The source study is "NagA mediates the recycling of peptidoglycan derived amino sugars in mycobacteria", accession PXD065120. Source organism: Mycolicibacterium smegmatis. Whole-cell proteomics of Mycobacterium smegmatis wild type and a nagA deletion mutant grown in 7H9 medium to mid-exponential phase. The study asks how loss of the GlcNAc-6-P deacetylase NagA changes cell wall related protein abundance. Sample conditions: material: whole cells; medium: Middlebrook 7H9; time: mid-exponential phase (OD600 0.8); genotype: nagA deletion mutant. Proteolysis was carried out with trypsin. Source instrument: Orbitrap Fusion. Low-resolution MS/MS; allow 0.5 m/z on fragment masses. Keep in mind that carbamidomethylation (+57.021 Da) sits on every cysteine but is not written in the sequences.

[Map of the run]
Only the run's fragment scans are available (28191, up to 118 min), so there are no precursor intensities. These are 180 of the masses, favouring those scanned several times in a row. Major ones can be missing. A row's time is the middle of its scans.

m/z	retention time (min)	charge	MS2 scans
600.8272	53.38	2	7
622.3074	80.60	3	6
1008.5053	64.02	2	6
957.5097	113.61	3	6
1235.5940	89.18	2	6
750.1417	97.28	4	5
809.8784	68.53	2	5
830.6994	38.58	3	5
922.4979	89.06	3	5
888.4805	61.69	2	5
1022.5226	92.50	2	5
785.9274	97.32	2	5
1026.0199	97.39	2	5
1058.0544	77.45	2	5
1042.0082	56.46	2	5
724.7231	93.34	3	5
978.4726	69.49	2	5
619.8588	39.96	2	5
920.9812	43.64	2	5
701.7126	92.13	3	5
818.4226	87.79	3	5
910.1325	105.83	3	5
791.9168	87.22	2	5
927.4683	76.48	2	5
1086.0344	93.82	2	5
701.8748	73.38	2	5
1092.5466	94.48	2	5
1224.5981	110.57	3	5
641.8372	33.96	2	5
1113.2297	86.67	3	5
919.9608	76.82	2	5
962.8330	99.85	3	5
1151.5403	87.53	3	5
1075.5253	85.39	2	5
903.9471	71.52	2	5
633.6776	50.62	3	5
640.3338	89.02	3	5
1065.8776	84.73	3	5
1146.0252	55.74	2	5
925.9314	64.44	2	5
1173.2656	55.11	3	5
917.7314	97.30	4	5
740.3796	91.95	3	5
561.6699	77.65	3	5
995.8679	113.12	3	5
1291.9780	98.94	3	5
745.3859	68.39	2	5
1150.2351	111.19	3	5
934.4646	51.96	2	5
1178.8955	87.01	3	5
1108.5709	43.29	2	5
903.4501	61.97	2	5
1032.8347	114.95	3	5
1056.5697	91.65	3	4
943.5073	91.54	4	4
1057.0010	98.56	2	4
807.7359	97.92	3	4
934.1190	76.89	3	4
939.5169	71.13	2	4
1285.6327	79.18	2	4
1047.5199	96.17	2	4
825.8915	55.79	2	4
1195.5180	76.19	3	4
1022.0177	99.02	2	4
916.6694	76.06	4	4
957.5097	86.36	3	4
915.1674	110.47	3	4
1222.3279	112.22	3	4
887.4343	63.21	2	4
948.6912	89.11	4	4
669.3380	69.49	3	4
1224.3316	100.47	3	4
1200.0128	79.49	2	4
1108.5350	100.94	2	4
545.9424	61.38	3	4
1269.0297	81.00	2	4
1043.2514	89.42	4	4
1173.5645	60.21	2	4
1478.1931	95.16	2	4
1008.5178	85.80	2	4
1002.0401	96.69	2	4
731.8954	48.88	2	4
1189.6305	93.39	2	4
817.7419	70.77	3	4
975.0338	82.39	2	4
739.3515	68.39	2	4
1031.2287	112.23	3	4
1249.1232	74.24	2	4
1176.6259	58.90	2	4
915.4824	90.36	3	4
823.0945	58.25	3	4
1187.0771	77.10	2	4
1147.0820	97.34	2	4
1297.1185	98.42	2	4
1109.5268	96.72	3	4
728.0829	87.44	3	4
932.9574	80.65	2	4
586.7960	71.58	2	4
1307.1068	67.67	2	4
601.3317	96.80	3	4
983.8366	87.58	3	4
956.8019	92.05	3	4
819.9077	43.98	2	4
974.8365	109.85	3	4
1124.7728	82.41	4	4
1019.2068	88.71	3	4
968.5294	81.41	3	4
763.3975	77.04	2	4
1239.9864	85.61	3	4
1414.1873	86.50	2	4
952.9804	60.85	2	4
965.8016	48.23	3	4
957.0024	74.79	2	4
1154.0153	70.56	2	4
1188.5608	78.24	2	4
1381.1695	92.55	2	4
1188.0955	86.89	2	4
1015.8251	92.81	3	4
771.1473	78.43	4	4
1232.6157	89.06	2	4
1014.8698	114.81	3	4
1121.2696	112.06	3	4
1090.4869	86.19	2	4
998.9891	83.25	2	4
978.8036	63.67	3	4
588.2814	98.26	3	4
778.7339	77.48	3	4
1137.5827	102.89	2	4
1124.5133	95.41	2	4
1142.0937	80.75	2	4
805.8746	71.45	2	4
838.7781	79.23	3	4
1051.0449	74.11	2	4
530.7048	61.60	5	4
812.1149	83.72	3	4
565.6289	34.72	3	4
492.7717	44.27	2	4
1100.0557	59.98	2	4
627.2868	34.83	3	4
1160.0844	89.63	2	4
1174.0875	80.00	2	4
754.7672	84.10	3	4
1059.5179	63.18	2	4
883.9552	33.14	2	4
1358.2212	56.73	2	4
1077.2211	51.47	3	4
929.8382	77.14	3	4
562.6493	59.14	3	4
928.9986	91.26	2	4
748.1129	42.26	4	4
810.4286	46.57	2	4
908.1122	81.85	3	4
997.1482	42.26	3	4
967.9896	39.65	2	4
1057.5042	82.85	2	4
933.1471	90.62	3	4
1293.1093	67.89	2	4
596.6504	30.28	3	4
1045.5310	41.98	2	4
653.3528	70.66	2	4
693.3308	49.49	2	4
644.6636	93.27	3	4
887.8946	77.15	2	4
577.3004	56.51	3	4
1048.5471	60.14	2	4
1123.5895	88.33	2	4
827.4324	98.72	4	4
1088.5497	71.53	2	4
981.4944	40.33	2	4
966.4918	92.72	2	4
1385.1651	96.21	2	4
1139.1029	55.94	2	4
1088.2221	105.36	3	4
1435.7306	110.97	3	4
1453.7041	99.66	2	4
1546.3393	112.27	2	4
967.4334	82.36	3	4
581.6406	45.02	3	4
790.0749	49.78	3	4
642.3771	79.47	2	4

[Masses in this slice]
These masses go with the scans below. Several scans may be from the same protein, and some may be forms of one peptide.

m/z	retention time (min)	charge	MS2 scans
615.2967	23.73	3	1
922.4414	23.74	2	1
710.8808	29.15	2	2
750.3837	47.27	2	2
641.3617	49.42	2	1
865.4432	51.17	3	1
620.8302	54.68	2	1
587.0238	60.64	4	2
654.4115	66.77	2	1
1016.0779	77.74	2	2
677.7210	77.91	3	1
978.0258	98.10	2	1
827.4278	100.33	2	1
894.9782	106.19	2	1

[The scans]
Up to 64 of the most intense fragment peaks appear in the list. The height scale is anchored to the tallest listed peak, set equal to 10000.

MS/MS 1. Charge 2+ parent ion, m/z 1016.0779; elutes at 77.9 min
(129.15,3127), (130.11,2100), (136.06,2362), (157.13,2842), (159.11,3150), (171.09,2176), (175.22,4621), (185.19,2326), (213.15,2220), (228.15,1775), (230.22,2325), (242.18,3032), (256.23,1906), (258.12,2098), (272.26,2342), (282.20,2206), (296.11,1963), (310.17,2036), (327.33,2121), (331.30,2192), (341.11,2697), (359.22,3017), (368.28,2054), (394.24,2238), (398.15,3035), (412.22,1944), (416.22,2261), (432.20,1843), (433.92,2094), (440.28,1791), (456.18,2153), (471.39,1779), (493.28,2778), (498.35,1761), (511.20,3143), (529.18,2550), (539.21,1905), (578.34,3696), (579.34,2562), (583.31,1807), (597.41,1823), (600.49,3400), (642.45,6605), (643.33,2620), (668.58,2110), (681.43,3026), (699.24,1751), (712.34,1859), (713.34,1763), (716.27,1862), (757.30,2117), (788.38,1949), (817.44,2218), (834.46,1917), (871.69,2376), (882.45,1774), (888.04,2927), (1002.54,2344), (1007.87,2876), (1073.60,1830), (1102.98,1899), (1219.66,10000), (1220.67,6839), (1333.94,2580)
Candidate peptides:
- VGLSTAVALPVEHDPITLAK [highly likely]
Source protein: Luciferase-like domain-containing protein (MSMEG_5520, A0R3L9)
Explained peaks: a2 at 129.15 | b2 at 157.13 | a3 at 242.18 | y3 at 331.30 | y4 at 432.20 | b5-H2O at 440.28 | b6-H2O at 511.20 | b6 at 529.18 | y6 at 642.45 | y6 isotope at 643.33 | b8-H2O at 681.43 | b8 at 699.24 | y7 at 757.30 | y11 at 1219.66 | y11 isotope at 1220.67

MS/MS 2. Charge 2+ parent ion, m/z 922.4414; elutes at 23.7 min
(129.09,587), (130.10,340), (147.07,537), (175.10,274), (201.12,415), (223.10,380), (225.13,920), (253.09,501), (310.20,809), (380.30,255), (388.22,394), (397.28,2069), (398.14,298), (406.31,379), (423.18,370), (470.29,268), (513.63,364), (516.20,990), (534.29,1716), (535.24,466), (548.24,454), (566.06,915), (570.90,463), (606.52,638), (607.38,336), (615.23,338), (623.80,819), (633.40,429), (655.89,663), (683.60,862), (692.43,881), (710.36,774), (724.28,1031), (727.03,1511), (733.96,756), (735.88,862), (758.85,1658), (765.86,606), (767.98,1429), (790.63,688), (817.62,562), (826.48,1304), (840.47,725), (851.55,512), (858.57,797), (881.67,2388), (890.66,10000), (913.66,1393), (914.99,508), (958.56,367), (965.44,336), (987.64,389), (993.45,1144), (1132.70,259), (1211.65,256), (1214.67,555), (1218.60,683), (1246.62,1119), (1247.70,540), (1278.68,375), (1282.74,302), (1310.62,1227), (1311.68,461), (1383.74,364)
Candidate peptides:
- EAIHDGRVDM(+15.99)AVHSYK [almost certain]
Source protein: Porphobilinogen deaminase (hemC, A0QR18)
Explained peaks: y1-H2O at 129.09 | y1 at 147.07 | b2 at 201.12 | y2 at 310.20 | y3 at 397.28 | y3 isotope at 398.14 | a4 at 423.18 | y4-H2O at 516.20 | y4 at 534.29 | y4 isotope at 535.24 | b5-H2O at 548.24 | y5 at 633.40 | b13²⁺ at 724.28 | b14-H2O²⁺ at 758.85 | y13²⁺ at 765.86 | b14²⁺ at 767.98 | y7 at 851.55 | precursor-H2O²⁺ at 913.66 | a9 at 965.44 | b9 at 993.45 | b11 at 1211.65 | y11 at 1278.68 | b12 at 1310.62 | b12 isotope at 1311.68

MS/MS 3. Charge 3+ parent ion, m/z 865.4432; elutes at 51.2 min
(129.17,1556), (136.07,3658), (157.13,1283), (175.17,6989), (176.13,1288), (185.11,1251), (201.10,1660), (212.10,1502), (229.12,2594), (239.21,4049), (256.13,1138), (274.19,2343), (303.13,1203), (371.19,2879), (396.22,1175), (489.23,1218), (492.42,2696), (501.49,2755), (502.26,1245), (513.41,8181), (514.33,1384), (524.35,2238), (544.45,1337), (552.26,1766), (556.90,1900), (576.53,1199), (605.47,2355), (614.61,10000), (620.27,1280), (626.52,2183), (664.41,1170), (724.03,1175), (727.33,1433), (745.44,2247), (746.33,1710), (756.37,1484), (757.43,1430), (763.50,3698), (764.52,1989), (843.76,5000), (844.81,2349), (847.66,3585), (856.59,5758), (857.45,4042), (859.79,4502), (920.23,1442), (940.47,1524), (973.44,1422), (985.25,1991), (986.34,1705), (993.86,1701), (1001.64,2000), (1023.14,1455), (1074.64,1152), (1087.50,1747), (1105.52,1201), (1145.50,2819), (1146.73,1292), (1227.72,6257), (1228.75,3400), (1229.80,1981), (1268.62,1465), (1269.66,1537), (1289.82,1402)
Candidate peptides:
- LADDHGFTTFYVPEHTHIPIKR [almost certain]
Source protein: Luciferase-like domain-containing protein (MSMEG_5520, A0R3L9)
Explained peaks: Imm-Y at 136.07 | a2 or y1-H2O at 157.13 | y1 at 175.17 | b2 at 185.11 | y2 at 303.13 | y8²⁺ at 501.49 | y4 at 513.41 | y4 isotope at 514.33 | b5 at 552.26 | y10²⁺ at 614.61 | y5 at 626.52 | b13-H2O²⁺ at 724.03 | b19³⁺ or y18³⁺ at 727.33 | y12²⁺ or y6-H2O at 745.44 | b7 at 756.37 | y6 at 763.50 | y6 isotope at 764.52 | precursor-H2O³⁺ at 859.79 | y15²⁺ at 920.23 | b9-H2O at 940.47 | b17²⁺ or y16-NH3²⁺ at 985.25 | y16²⁺ at 993.86 | y8 at 1001.64 | b10-H2O at 1087.50 | b10 at 1105.52 | y10 at 1227.72 | y10 isotope at 1228.75 | b11 at 1268.62

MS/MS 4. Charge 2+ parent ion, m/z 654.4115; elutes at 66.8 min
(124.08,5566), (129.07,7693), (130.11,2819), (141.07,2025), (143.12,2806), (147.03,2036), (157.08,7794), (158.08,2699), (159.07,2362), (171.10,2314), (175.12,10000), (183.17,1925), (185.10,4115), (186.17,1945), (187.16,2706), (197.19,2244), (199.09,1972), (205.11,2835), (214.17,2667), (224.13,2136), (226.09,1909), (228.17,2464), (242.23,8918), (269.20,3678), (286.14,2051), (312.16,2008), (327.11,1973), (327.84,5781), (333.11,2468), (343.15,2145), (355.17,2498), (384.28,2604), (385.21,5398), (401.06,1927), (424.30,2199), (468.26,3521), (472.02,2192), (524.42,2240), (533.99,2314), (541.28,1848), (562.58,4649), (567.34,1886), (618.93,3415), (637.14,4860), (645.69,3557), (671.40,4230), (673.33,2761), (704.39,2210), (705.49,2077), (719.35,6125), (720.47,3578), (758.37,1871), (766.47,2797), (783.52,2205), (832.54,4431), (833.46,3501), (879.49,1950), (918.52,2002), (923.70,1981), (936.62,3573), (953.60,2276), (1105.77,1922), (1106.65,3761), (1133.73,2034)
Candidate peptides:
- ALGLGLEIRPLR [almost certain]
Source protein: Porphobilinogen deaminase (hemC, A0QR18)
Explained peaks: a2 at 157.08 | y1 at 175.12 | b2 at 185.10 | a3 at 214.17 | b3-H2O at 224.13 | b3 at 242.23 | a4 at 327.11 | b4 at 355.17 | a5 at 384.28 | y3 at 385.21 | y9²⁺ at 533.99 | y4 at 541.28 | y10²⁺ at 562.58 | y11²⁺ at 618.93 | precursor-H2O²⁺ at 645.69 | y6-NH3 at 766.47 | y6 at 783.52 | y7-NH3 at 879.49 | b9 at 923.70 | y8 at 953.60 | y10-H2O or a11 at 1105.77 | b11 at 1133.73

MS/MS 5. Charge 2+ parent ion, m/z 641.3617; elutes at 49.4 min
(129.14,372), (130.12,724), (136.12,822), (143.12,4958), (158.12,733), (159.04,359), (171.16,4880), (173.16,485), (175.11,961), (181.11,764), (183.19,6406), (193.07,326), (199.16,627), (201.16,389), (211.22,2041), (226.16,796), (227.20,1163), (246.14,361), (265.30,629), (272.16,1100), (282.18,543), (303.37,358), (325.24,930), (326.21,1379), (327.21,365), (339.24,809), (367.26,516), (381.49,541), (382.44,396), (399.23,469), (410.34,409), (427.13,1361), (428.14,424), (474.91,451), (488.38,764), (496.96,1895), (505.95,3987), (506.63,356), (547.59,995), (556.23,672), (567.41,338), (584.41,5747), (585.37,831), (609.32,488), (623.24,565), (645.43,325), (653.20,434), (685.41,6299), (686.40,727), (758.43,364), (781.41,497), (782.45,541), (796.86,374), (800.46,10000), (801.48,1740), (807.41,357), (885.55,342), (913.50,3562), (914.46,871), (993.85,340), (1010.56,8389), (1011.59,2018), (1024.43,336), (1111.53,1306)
Candidate peptides:
- AVTPIDTPLQAR [almost certain]
Source protein: Acyl-coenzyme A thioesterase THEM4 (MSMEG_0760, A0QQH8)
Explained peaks: a2 at 143.12 | y1-NH3 at 158.12 | b2 at 171.16 | y1 at 175.11 | y2 at 246.14 | b3 at 272.16 | y9-H2O²⁺ at 496.96 | y9²⁺ at 505.95 | y10-H2O²⁺ at 547.59 | y5-NH3 at 567.41 | y5 at 584.41 | y5 isotope at 585.37 | y6 at 685.41 | y6 isotope at 686.40 | y7-H2O at 782.45 | y7 at 800.46 | y7 isotope at 801.48 | y8 at 913.50 | y8 isotope at 914.46 | y9 at 1010.56 | y9 isotope at 1011.59 | y10 at 1111.53

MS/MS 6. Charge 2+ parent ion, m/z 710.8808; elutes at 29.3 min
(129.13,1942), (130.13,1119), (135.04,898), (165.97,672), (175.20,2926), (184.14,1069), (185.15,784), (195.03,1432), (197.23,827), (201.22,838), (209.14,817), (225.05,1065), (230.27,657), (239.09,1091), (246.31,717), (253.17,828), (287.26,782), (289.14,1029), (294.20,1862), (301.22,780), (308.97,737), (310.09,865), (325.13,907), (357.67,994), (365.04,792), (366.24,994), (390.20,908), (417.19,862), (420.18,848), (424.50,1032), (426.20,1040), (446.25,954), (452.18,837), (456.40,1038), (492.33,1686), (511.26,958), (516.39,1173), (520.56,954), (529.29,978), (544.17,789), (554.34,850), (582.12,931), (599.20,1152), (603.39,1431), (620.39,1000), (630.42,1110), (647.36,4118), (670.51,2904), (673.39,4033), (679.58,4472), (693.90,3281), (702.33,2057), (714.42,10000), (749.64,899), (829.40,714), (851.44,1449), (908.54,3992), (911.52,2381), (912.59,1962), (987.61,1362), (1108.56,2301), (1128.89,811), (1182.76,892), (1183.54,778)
Candidate peptides:
- THATVPALTPEQR [highly likely]
Source protein: Acetylornithine deacetylase (MSMEG_3397, A0QXR5)
Explained peaks: y1 at 175.20 | b2 at 239.09 | b3 at 310.09 | y8²⁺ at 456.40 | b5-H2O at 492.33 | y4-H2O at 511.26 | y4 at 529.29 | y5 at 630.42 | y8 at 911.52 | y11 at 1182.76

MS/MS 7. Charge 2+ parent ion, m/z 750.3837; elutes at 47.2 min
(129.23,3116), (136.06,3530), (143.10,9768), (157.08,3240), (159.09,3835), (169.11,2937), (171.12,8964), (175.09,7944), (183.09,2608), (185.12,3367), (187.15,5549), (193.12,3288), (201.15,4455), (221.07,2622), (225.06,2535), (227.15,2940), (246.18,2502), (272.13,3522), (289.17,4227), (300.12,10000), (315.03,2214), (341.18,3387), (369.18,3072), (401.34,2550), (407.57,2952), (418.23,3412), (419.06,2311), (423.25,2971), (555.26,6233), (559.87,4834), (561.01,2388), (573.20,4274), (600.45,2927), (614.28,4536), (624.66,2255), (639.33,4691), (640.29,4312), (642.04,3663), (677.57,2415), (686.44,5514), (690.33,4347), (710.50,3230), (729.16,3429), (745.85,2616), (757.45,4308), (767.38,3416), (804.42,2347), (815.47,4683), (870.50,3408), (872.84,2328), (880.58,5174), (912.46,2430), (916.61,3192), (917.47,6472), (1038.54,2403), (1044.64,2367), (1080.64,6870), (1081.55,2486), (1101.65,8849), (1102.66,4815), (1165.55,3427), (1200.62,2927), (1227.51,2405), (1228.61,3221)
Candidate peptides:
- GLEVGQTFLHENR [almost certain]
Source protein: Acyl-CoA dehydrogenase (MSMEI_2025, I7G5M9)
Explained peaks: a2 at 143.10 | y1-H2O at 157.08 | b2 at 171.12 | y1 at 175.09 | a3 at 272.13 | y2 at 289.17 | b3 at 300.12 | y3 at 418.23 | y4 at 555.26 | a8 at 804.42 | y6 at 815.47 | y7 at 916.61 | y8 at 1044.64 | y9 at 1101.65 | y9 isotope at 1102.66 | y10 at 1200.62

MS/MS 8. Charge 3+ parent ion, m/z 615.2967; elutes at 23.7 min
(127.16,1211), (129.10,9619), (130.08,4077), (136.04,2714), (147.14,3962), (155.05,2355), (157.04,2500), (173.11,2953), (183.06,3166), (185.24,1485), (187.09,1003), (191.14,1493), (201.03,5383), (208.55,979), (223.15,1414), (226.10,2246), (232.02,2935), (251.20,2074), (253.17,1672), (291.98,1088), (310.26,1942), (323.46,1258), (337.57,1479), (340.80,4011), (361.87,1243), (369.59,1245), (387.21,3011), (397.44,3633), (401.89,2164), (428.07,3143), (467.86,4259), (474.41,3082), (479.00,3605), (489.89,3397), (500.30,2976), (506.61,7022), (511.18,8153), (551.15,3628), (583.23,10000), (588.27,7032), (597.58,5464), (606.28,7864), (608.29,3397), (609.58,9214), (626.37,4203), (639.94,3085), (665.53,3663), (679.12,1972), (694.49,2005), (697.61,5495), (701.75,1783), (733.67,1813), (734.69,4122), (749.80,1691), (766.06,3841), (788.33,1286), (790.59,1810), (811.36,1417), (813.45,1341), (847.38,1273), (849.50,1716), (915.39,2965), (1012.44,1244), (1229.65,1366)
Same neutral mass as scan 2, at another charge and at about the same time. Shared peaks include that scan's b2, y1, y2, y3 and y13²⁺.
Candidate peptides:
- EAIHDGRVDM(+15.99)AVHSYK [almost certain]
Source protein: Porphobilinogen deaminase (hemC, A0QR18)
Explained peaks: y1-H2O at 129.10 | Imm-Y at 136.04 | y1 at 147.14 | a2 at 173.11 | b2-H2O at 183.06 | b2 at 201.03 | b4²⁺ at 226.10 | y2 at 310.26 | y3 at 397.44 | y13³⁺ at 511.18 | b11²⁺ at 606.28 | precursor-H2O³⁺ at 609.58 | y11²⁺ at 639.94 | y12²⁺ at 697.61 | y13²⁺ at 766.06 | y14-H2O²⁺ at 813.45

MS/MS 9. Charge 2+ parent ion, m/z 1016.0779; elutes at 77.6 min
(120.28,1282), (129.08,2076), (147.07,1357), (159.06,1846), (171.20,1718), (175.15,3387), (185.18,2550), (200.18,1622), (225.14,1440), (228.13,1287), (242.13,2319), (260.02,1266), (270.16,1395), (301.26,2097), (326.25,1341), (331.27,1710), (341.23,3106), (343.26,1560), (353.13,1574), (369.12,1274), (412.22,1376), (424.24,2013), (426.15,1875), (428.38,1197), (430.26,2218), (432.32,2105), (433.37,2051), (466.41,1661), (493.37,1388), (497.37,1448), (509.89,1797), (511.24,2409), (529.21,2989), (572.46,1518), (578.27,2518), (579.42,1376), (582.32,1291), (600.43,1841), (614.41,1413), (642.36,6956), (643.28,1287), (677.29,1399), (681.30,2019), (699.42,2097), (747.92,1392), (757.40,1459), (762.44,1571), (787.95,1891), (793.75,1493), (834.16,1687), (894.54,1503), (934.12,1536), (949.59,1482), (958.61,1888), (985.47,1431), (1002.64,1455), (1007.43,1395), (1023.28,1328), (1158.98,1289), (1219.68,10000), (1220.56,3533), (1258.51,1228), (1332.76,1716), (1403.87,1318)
The same precursor as scan 1 and at about the same time. Shared peaks include scan 1's b6, b8, y3, y4, y6, y7 and y11.
Candidate peptides:
- VGLSTAVALPVEHDPITLAK [almost certain]
Source protein: Luciferase-like domain-containing protein (MSMEG_5520, A0R3L9)
Explained peaks: a2 or y1-H2O at 129.08 | y1 at 147.07 | y2-H2O at 200.18 | a3 at 242.13 | b3 at 270.16 | y3 at 331.27 | a5 at 430.26 | y4 at 432.32 | b6-H2O at 511.24 | b6 at 529.21 | a7 at 600.43 | y6 at 642.36 | y6 isotope at 643.28 | b8-H2O at 681.30 | b8 at 699.42 | y7 at 757.40 | y8 at 894.54 | y11 at 1219.68 | y11 isotope at 1220.56 | y12 at 1332.76 | y13 at 1403.87

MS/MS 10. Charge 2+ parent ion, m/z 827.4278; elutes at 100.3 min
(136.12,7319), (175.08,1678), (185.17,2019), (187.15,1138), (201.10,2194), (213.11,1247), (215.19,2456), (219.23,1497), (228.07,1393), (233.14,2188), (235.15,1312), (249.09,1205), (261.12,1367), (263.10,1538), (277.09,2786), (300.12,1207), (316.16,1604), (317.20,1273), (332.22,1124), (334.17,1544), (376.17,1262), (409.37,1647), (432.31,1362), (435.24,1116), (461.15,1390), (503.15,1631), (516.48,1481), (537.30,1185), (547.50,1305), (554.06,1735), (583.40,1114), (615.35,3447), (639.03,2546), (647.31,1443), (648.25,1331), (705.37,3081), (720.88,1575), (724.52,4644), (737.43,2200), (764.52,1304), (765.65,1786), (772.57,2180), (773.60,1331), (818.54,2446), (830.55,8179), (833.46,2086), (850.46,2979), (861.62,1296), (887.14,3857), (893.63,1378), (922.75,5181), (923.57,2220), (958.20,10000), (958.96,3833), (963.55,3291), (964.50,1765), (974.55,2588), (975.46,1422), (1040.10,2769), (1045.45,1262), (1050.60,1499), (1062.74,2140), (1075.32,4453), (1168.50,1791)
Candidate peptides:
- FEADEVLLTVQFSR [highly likely]
Source protein: Acyl-coenzyme A thioesterase THEM4 (MSMEG_0760, A0QQH8)
Explained peaks: y1 at 175.08 | a2 at 249.09 | b2 at 277.09 | a4 at 435.24 | y4 at 537.30 | y6 at 737.43 | precursor-H2O²⁺ at 818.54 | y7-NH3 at 833.46 | y7 at 850.46 | y8 at 963.55 | y8 isotope at 964.50 | y9 at 1062.74

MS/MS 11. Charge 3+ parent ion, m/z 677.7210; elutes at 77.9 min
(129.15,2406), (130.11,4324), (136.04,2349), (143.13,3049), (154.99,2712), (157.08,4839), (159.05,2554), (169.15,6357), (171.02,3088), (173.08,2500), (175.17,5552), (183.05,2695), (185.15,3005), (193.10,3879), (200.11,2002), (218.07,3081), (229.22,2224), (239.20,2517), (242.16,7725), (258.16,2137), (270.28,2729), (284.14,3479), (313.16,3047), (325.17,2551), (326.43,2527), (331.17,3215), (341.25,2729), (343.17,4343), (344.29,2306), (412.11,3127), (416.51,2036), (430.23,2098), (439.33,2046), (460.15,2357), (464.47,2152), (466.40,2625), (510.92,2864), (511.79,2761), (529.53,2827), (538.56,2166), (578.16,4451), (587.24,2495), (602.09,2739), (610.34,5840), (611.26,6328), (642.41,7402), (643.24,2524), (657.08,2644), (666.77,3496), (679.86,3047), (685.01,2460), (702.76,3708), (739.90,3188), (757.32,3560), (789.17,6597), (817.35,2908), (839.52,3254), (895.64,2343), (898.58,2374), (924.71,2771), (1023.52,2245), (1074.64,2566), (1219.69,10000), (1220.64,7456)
Same neutral mass as scan 1, at another charge and at about the same time. The peaks in common include that scan's b2, y3, y6, y7 and y11.
Candidate peptides:
- VGLSTAVALPVEHDPITLAK [almost certain]
Source protein: Luciferase-like domain-containing protein (MSMEG_5520, A0R3L9)
Explained peaks: a2 or y1-H2O at 129.15 | b2 at 157.08 | y2-H2O at 200.11 | y2 at 218.07 | a3 at 242.16 | b3 at 270.28 | y3-H2O at 313.16 | y3 at 331.17 | a5 at 430.23 | y11²⁺ or b7-H2O at 610.34 | y6 at 642.41 | y6 isotope at 643.24 | y12²⁺ at 666.77 | y13²⁺ at 702.76 | y7 at 757.32 | b18-H2O²⁺ at 898.58 | y9 at 1023.52 | y11 at 1219.69 | y11 isotope at 1220.64

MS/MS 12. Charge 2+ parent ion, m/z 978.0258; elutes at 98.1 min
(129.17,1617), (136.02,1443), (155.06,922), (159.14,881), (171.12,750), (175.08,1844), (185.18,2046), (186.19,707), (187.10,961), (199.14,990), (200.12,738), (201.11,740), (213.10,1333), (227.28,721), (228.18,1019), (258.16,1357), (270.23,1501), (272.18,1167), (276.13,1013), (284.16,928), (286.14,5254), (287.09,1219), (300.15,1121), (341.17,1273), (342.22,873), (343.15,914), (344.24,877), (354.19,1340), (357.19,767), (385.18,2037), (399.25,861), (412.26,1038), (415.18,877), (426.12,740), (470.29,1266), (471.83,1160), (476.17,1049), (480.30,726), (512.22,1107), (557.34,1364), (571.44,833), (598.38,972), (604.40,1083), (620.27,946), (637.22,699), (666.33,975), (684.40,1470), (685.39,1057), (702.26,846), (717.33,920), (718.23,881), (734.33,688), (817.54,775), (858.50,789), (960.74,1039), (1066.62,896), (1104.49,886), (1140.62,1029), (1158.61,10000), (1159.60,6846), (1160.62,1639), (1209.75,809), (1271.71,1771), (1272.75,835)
Candidate peptides:
- DGLVLGELPTGSVIGTSSPR [highly likely]
Source protein: Porphobilinogen deaminase (hemC, A0QR18)
Explained peaks: b2-H2O at 155.06 | y1 at 175.08 | a3 at 258.16 | y2 at 272.18 | b3 at 286.14 | y3-H2O at 341.17 | a4 at 357.19 | b4 at 385.18 | a5 at 470.29 | b5-H2O at 480.30 | y6 at 604.40 | b7-H2O at 666.33 | b7 at 684.40 | y7 at 717.33 | y12-H2O at 1140.62 | y12 at 1158.61 | y12 isotope at 1159.60 | y13 at 1271.71 | y13 isotope at 1272.75

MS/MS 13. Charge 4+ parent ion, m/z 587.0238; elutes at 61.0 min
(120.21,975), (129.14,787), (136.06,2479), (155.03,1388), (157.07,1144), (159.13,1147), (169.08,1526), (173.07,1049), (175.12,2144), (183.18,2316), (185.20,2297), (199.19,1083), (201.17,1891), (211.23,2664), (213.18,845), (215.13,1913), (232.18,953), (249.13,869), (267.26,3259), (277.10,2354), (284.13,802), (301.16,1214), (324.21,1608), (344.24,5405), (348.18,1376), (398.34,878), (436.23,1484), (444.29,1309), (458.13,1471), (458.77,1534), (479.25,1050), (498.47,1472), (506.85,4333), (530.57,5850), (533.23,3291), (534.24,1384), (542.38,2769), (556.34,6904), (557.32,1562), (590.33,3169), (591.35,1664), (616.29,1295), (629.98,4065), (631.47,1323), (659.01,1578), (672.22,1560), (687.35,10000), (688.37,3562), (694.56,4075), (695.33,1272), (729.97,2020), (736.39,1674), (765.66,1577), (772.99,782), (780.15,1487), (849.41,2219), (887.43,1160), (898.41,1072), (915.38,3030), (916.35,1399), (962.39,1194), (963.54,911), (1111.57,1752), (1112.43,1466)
Candidate peptides:
- YHSEHGGFPVFEAAEPGPGFGR [almost certain]
Source protein: Acyl-coenzyme A thioesterase THEM4 (MSMEG_0760, A0QQH8)
Explained peaks: Imm-F at 120.21 | Imm-Y at 136.06 | y1-H2O at 157.07 | y1 at 175.12 | y2-NH3 at 215.13 | y2 at 232.18 | y5²⁺ at 267.26 | b2 at 301.16 | y7²⁺ at 344.24 | y4 at 436.23 | y9²⁺ at 444.29 | b8²⁺ at 458.13 | b9²⁺ at 506.85 | y5 at 533.23 | y5 isotope at 534.24 | b10²⁺ at 556.34 | y6 at 590.33 | b11²⁺ at 629.98 | y7 at 687.35 | y7 isotope at 688.37 | b12²⁺ at 694.56 | b13²⁺ at 729.97 | b14²⁺ at 765.66 | y9 at 887.43 | b8 at 915.38 | b8 isotope at 916.35 | b10 at 1111.57 | b10 isotope at 1112.43

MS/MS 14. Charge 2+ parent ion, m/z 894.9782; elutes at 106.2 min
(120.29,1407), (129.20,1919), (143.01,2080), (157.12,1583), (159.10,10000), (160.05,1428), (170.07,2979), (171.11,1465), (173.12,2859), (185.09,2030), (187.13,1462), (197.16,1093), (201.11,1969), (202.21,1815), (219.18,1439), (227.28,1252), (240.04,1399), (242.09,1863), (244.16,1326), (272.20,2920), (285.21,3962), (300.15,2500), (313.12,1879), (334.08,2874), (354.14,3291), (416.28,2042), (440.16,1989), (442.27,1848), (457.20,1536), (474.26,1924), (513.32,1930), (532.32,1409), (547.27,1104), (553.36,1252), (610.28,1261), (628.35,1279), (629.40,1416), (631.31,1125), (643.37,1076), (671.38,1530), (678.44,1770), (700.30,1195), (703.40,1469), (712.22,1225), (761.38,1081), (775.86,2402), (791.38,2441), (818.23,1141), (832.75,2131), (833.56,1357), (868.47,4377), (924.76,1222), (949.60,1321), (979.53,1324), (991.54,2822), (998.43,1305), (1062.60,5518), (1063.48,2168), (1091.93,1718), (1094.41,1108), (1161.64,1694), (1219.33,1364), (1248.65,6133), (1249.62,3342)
Candidate peptides:
- AAELGVSVAAELFDLGAR [almost certain]
Source protein: Porphobilinogen deaminase (hemC, A0QR18)
Explained peaks: b2 at 143.01 | y1-H2O at 157.12 | a3 at 244.16 | b3 at 272.20 | y3-H2O at 285.21 | y4 at 416.28 | b5 at 442.27 | a6 or y5-H2O at 513.32 | b7-H2O at 610.28 | b7 at 628.35 | y6 at 678.44 | y7 at 791.38 | y9 at 991.54 | b11 at 998.43 | y10 at 1062.60 | y10 isotope at 1063.48 | y11 at 1161.64 | y12 at 1248.65 | y12 isotope at 1249.62

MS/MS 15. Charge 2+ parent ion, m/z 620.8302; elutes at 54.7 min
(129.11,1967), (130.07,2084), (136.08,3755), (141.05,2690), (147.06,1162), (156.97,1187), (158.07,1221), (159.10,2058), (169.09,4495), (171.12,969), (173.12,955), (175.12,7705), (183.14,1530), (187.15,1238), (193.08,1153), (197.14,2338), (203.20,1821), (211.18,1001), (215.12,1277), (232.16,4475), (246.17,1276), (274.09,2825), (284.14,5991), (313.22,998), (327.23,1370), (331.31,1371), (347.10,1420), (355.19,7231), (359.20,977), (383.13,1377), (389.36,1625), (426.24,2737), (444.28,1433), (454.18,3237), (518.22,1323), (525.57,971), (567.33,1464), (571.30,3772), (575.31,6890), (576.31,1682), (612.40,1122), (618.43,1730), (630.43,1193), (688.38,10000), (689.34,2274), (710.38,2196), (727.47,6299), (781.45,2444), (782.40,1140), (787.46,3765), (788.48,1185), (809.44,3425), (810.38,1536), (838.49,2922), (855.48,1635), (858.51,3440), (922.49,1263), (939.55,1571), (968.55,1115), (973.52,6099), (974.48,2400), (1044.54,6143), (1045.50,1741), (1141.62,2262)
Candidate peptides:
- VPADAVLGEVDR [almost certain]
Source protein: Acyl-CoA dehydrogenase (MSMEI_2025, I7G5M9)
Explained peaks: y1-NH3 at 158.07 | a2 at 169.09 | y1 at 175.12 | b2 at 197.14 | a4 at 355.19 | b4 at 383.13 | y3 at 389.36 | a5 at 426.24 | b5 at 454.18 | y4 at 518.22 | y11²⁺ at 571.30 | y5 at 575.31 | y5 isotope at 576.31 | y6 at 688.38 | y6 isotope at 689.34 | y7 at 787.46 | y7 isotope at 788.48 | y8 at 858.51 | y9 at 973.52 | y9 isotope at 974.48 | y10 at 1044.54 | y10 isotope at 1045.50 | y11 at 1141.62

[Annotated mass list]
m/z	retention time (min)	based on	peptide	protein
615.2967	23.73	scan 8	EAIHDGRVDM(+15.99)AVHSYK	hemC
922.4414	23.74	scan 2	EAIHDGRVDM(+15.99)AVHSYK	hemC
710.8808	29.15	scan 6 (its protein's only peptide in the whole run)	THATVPALTPEQR	Acetylornithine deacetylase (A0QXR5) (rests on one peptide)
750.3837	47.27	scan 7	GLEVGQTFLHENR	Acyl-CoA dehydrogenase (I7G5M9)
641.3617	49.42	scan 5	AVTPIDTPLQAR	Acyl-coenzyme A thioesterase THEM4 (A0QQH8)
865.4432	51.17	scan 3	LADDHGFTTFYVPEHTHIPIKR	Luciferase-like domain-containing protein (A0R3L9)
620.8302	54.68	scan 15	VPADAVLGEVDR	Acyl-CoA dehydrogenase (I7G5M9)
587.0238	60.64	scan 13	YHSEHGGFPVFEAAEPGPGFGR	Acyl-coenzyme A thioesterase THEM4 (A0QQH8)
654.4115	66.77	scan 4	ALGLGLEIRPLR	hemC
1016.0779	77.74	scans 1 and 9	VGLSTAVALPVEHDPITLAK	Luciferase-like domain-containing protein (A0R3L9)
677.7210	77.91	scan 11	VGLSTAVALPVEHDPITLAK	Luciferase-like domain-containing protein (A0R3L9)
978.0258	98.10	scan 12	DGLVLGELPTGSVIGTSSPR	hemC
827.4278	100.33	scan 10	FEADEVLLTVQFSR	Acyl-coenzyme A thioesterase THEM4 (A0QQH8)
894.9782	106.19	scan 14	AAELGVSVAAELFDLGAR	hemC

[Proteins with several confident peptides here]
- Scans 1, 3, 9 and 11: 2 peptides of Luciferase-like domain-containing protein (MSMEG_5520, A0R3L9). These scans cover residues 22-43 and 80-99 of its 282 residues.
- Scans 2, 4, 8, 12 and 14: 4 peptides of Porphobilinogen deaminase (hemC, A0QR18). These scans cover residues 67-82, 111-130, 137-148 and 291-308 of its 318 residues.
- Scans 5, 10 and 13: 3 peptides of Acyl-coenzyme A thioesterase THEM4 (MSMEG_0760, A0QQH8). These scans cover residues 16-37, 107-120 and 165-176 of its 216 residues.
- Scans 7 and 15: 2 peptides of Acyl-CoA dehydrogenase (MSMEI_2025, I7G5M9). These scans cover residues 246-270 of its 414 residues.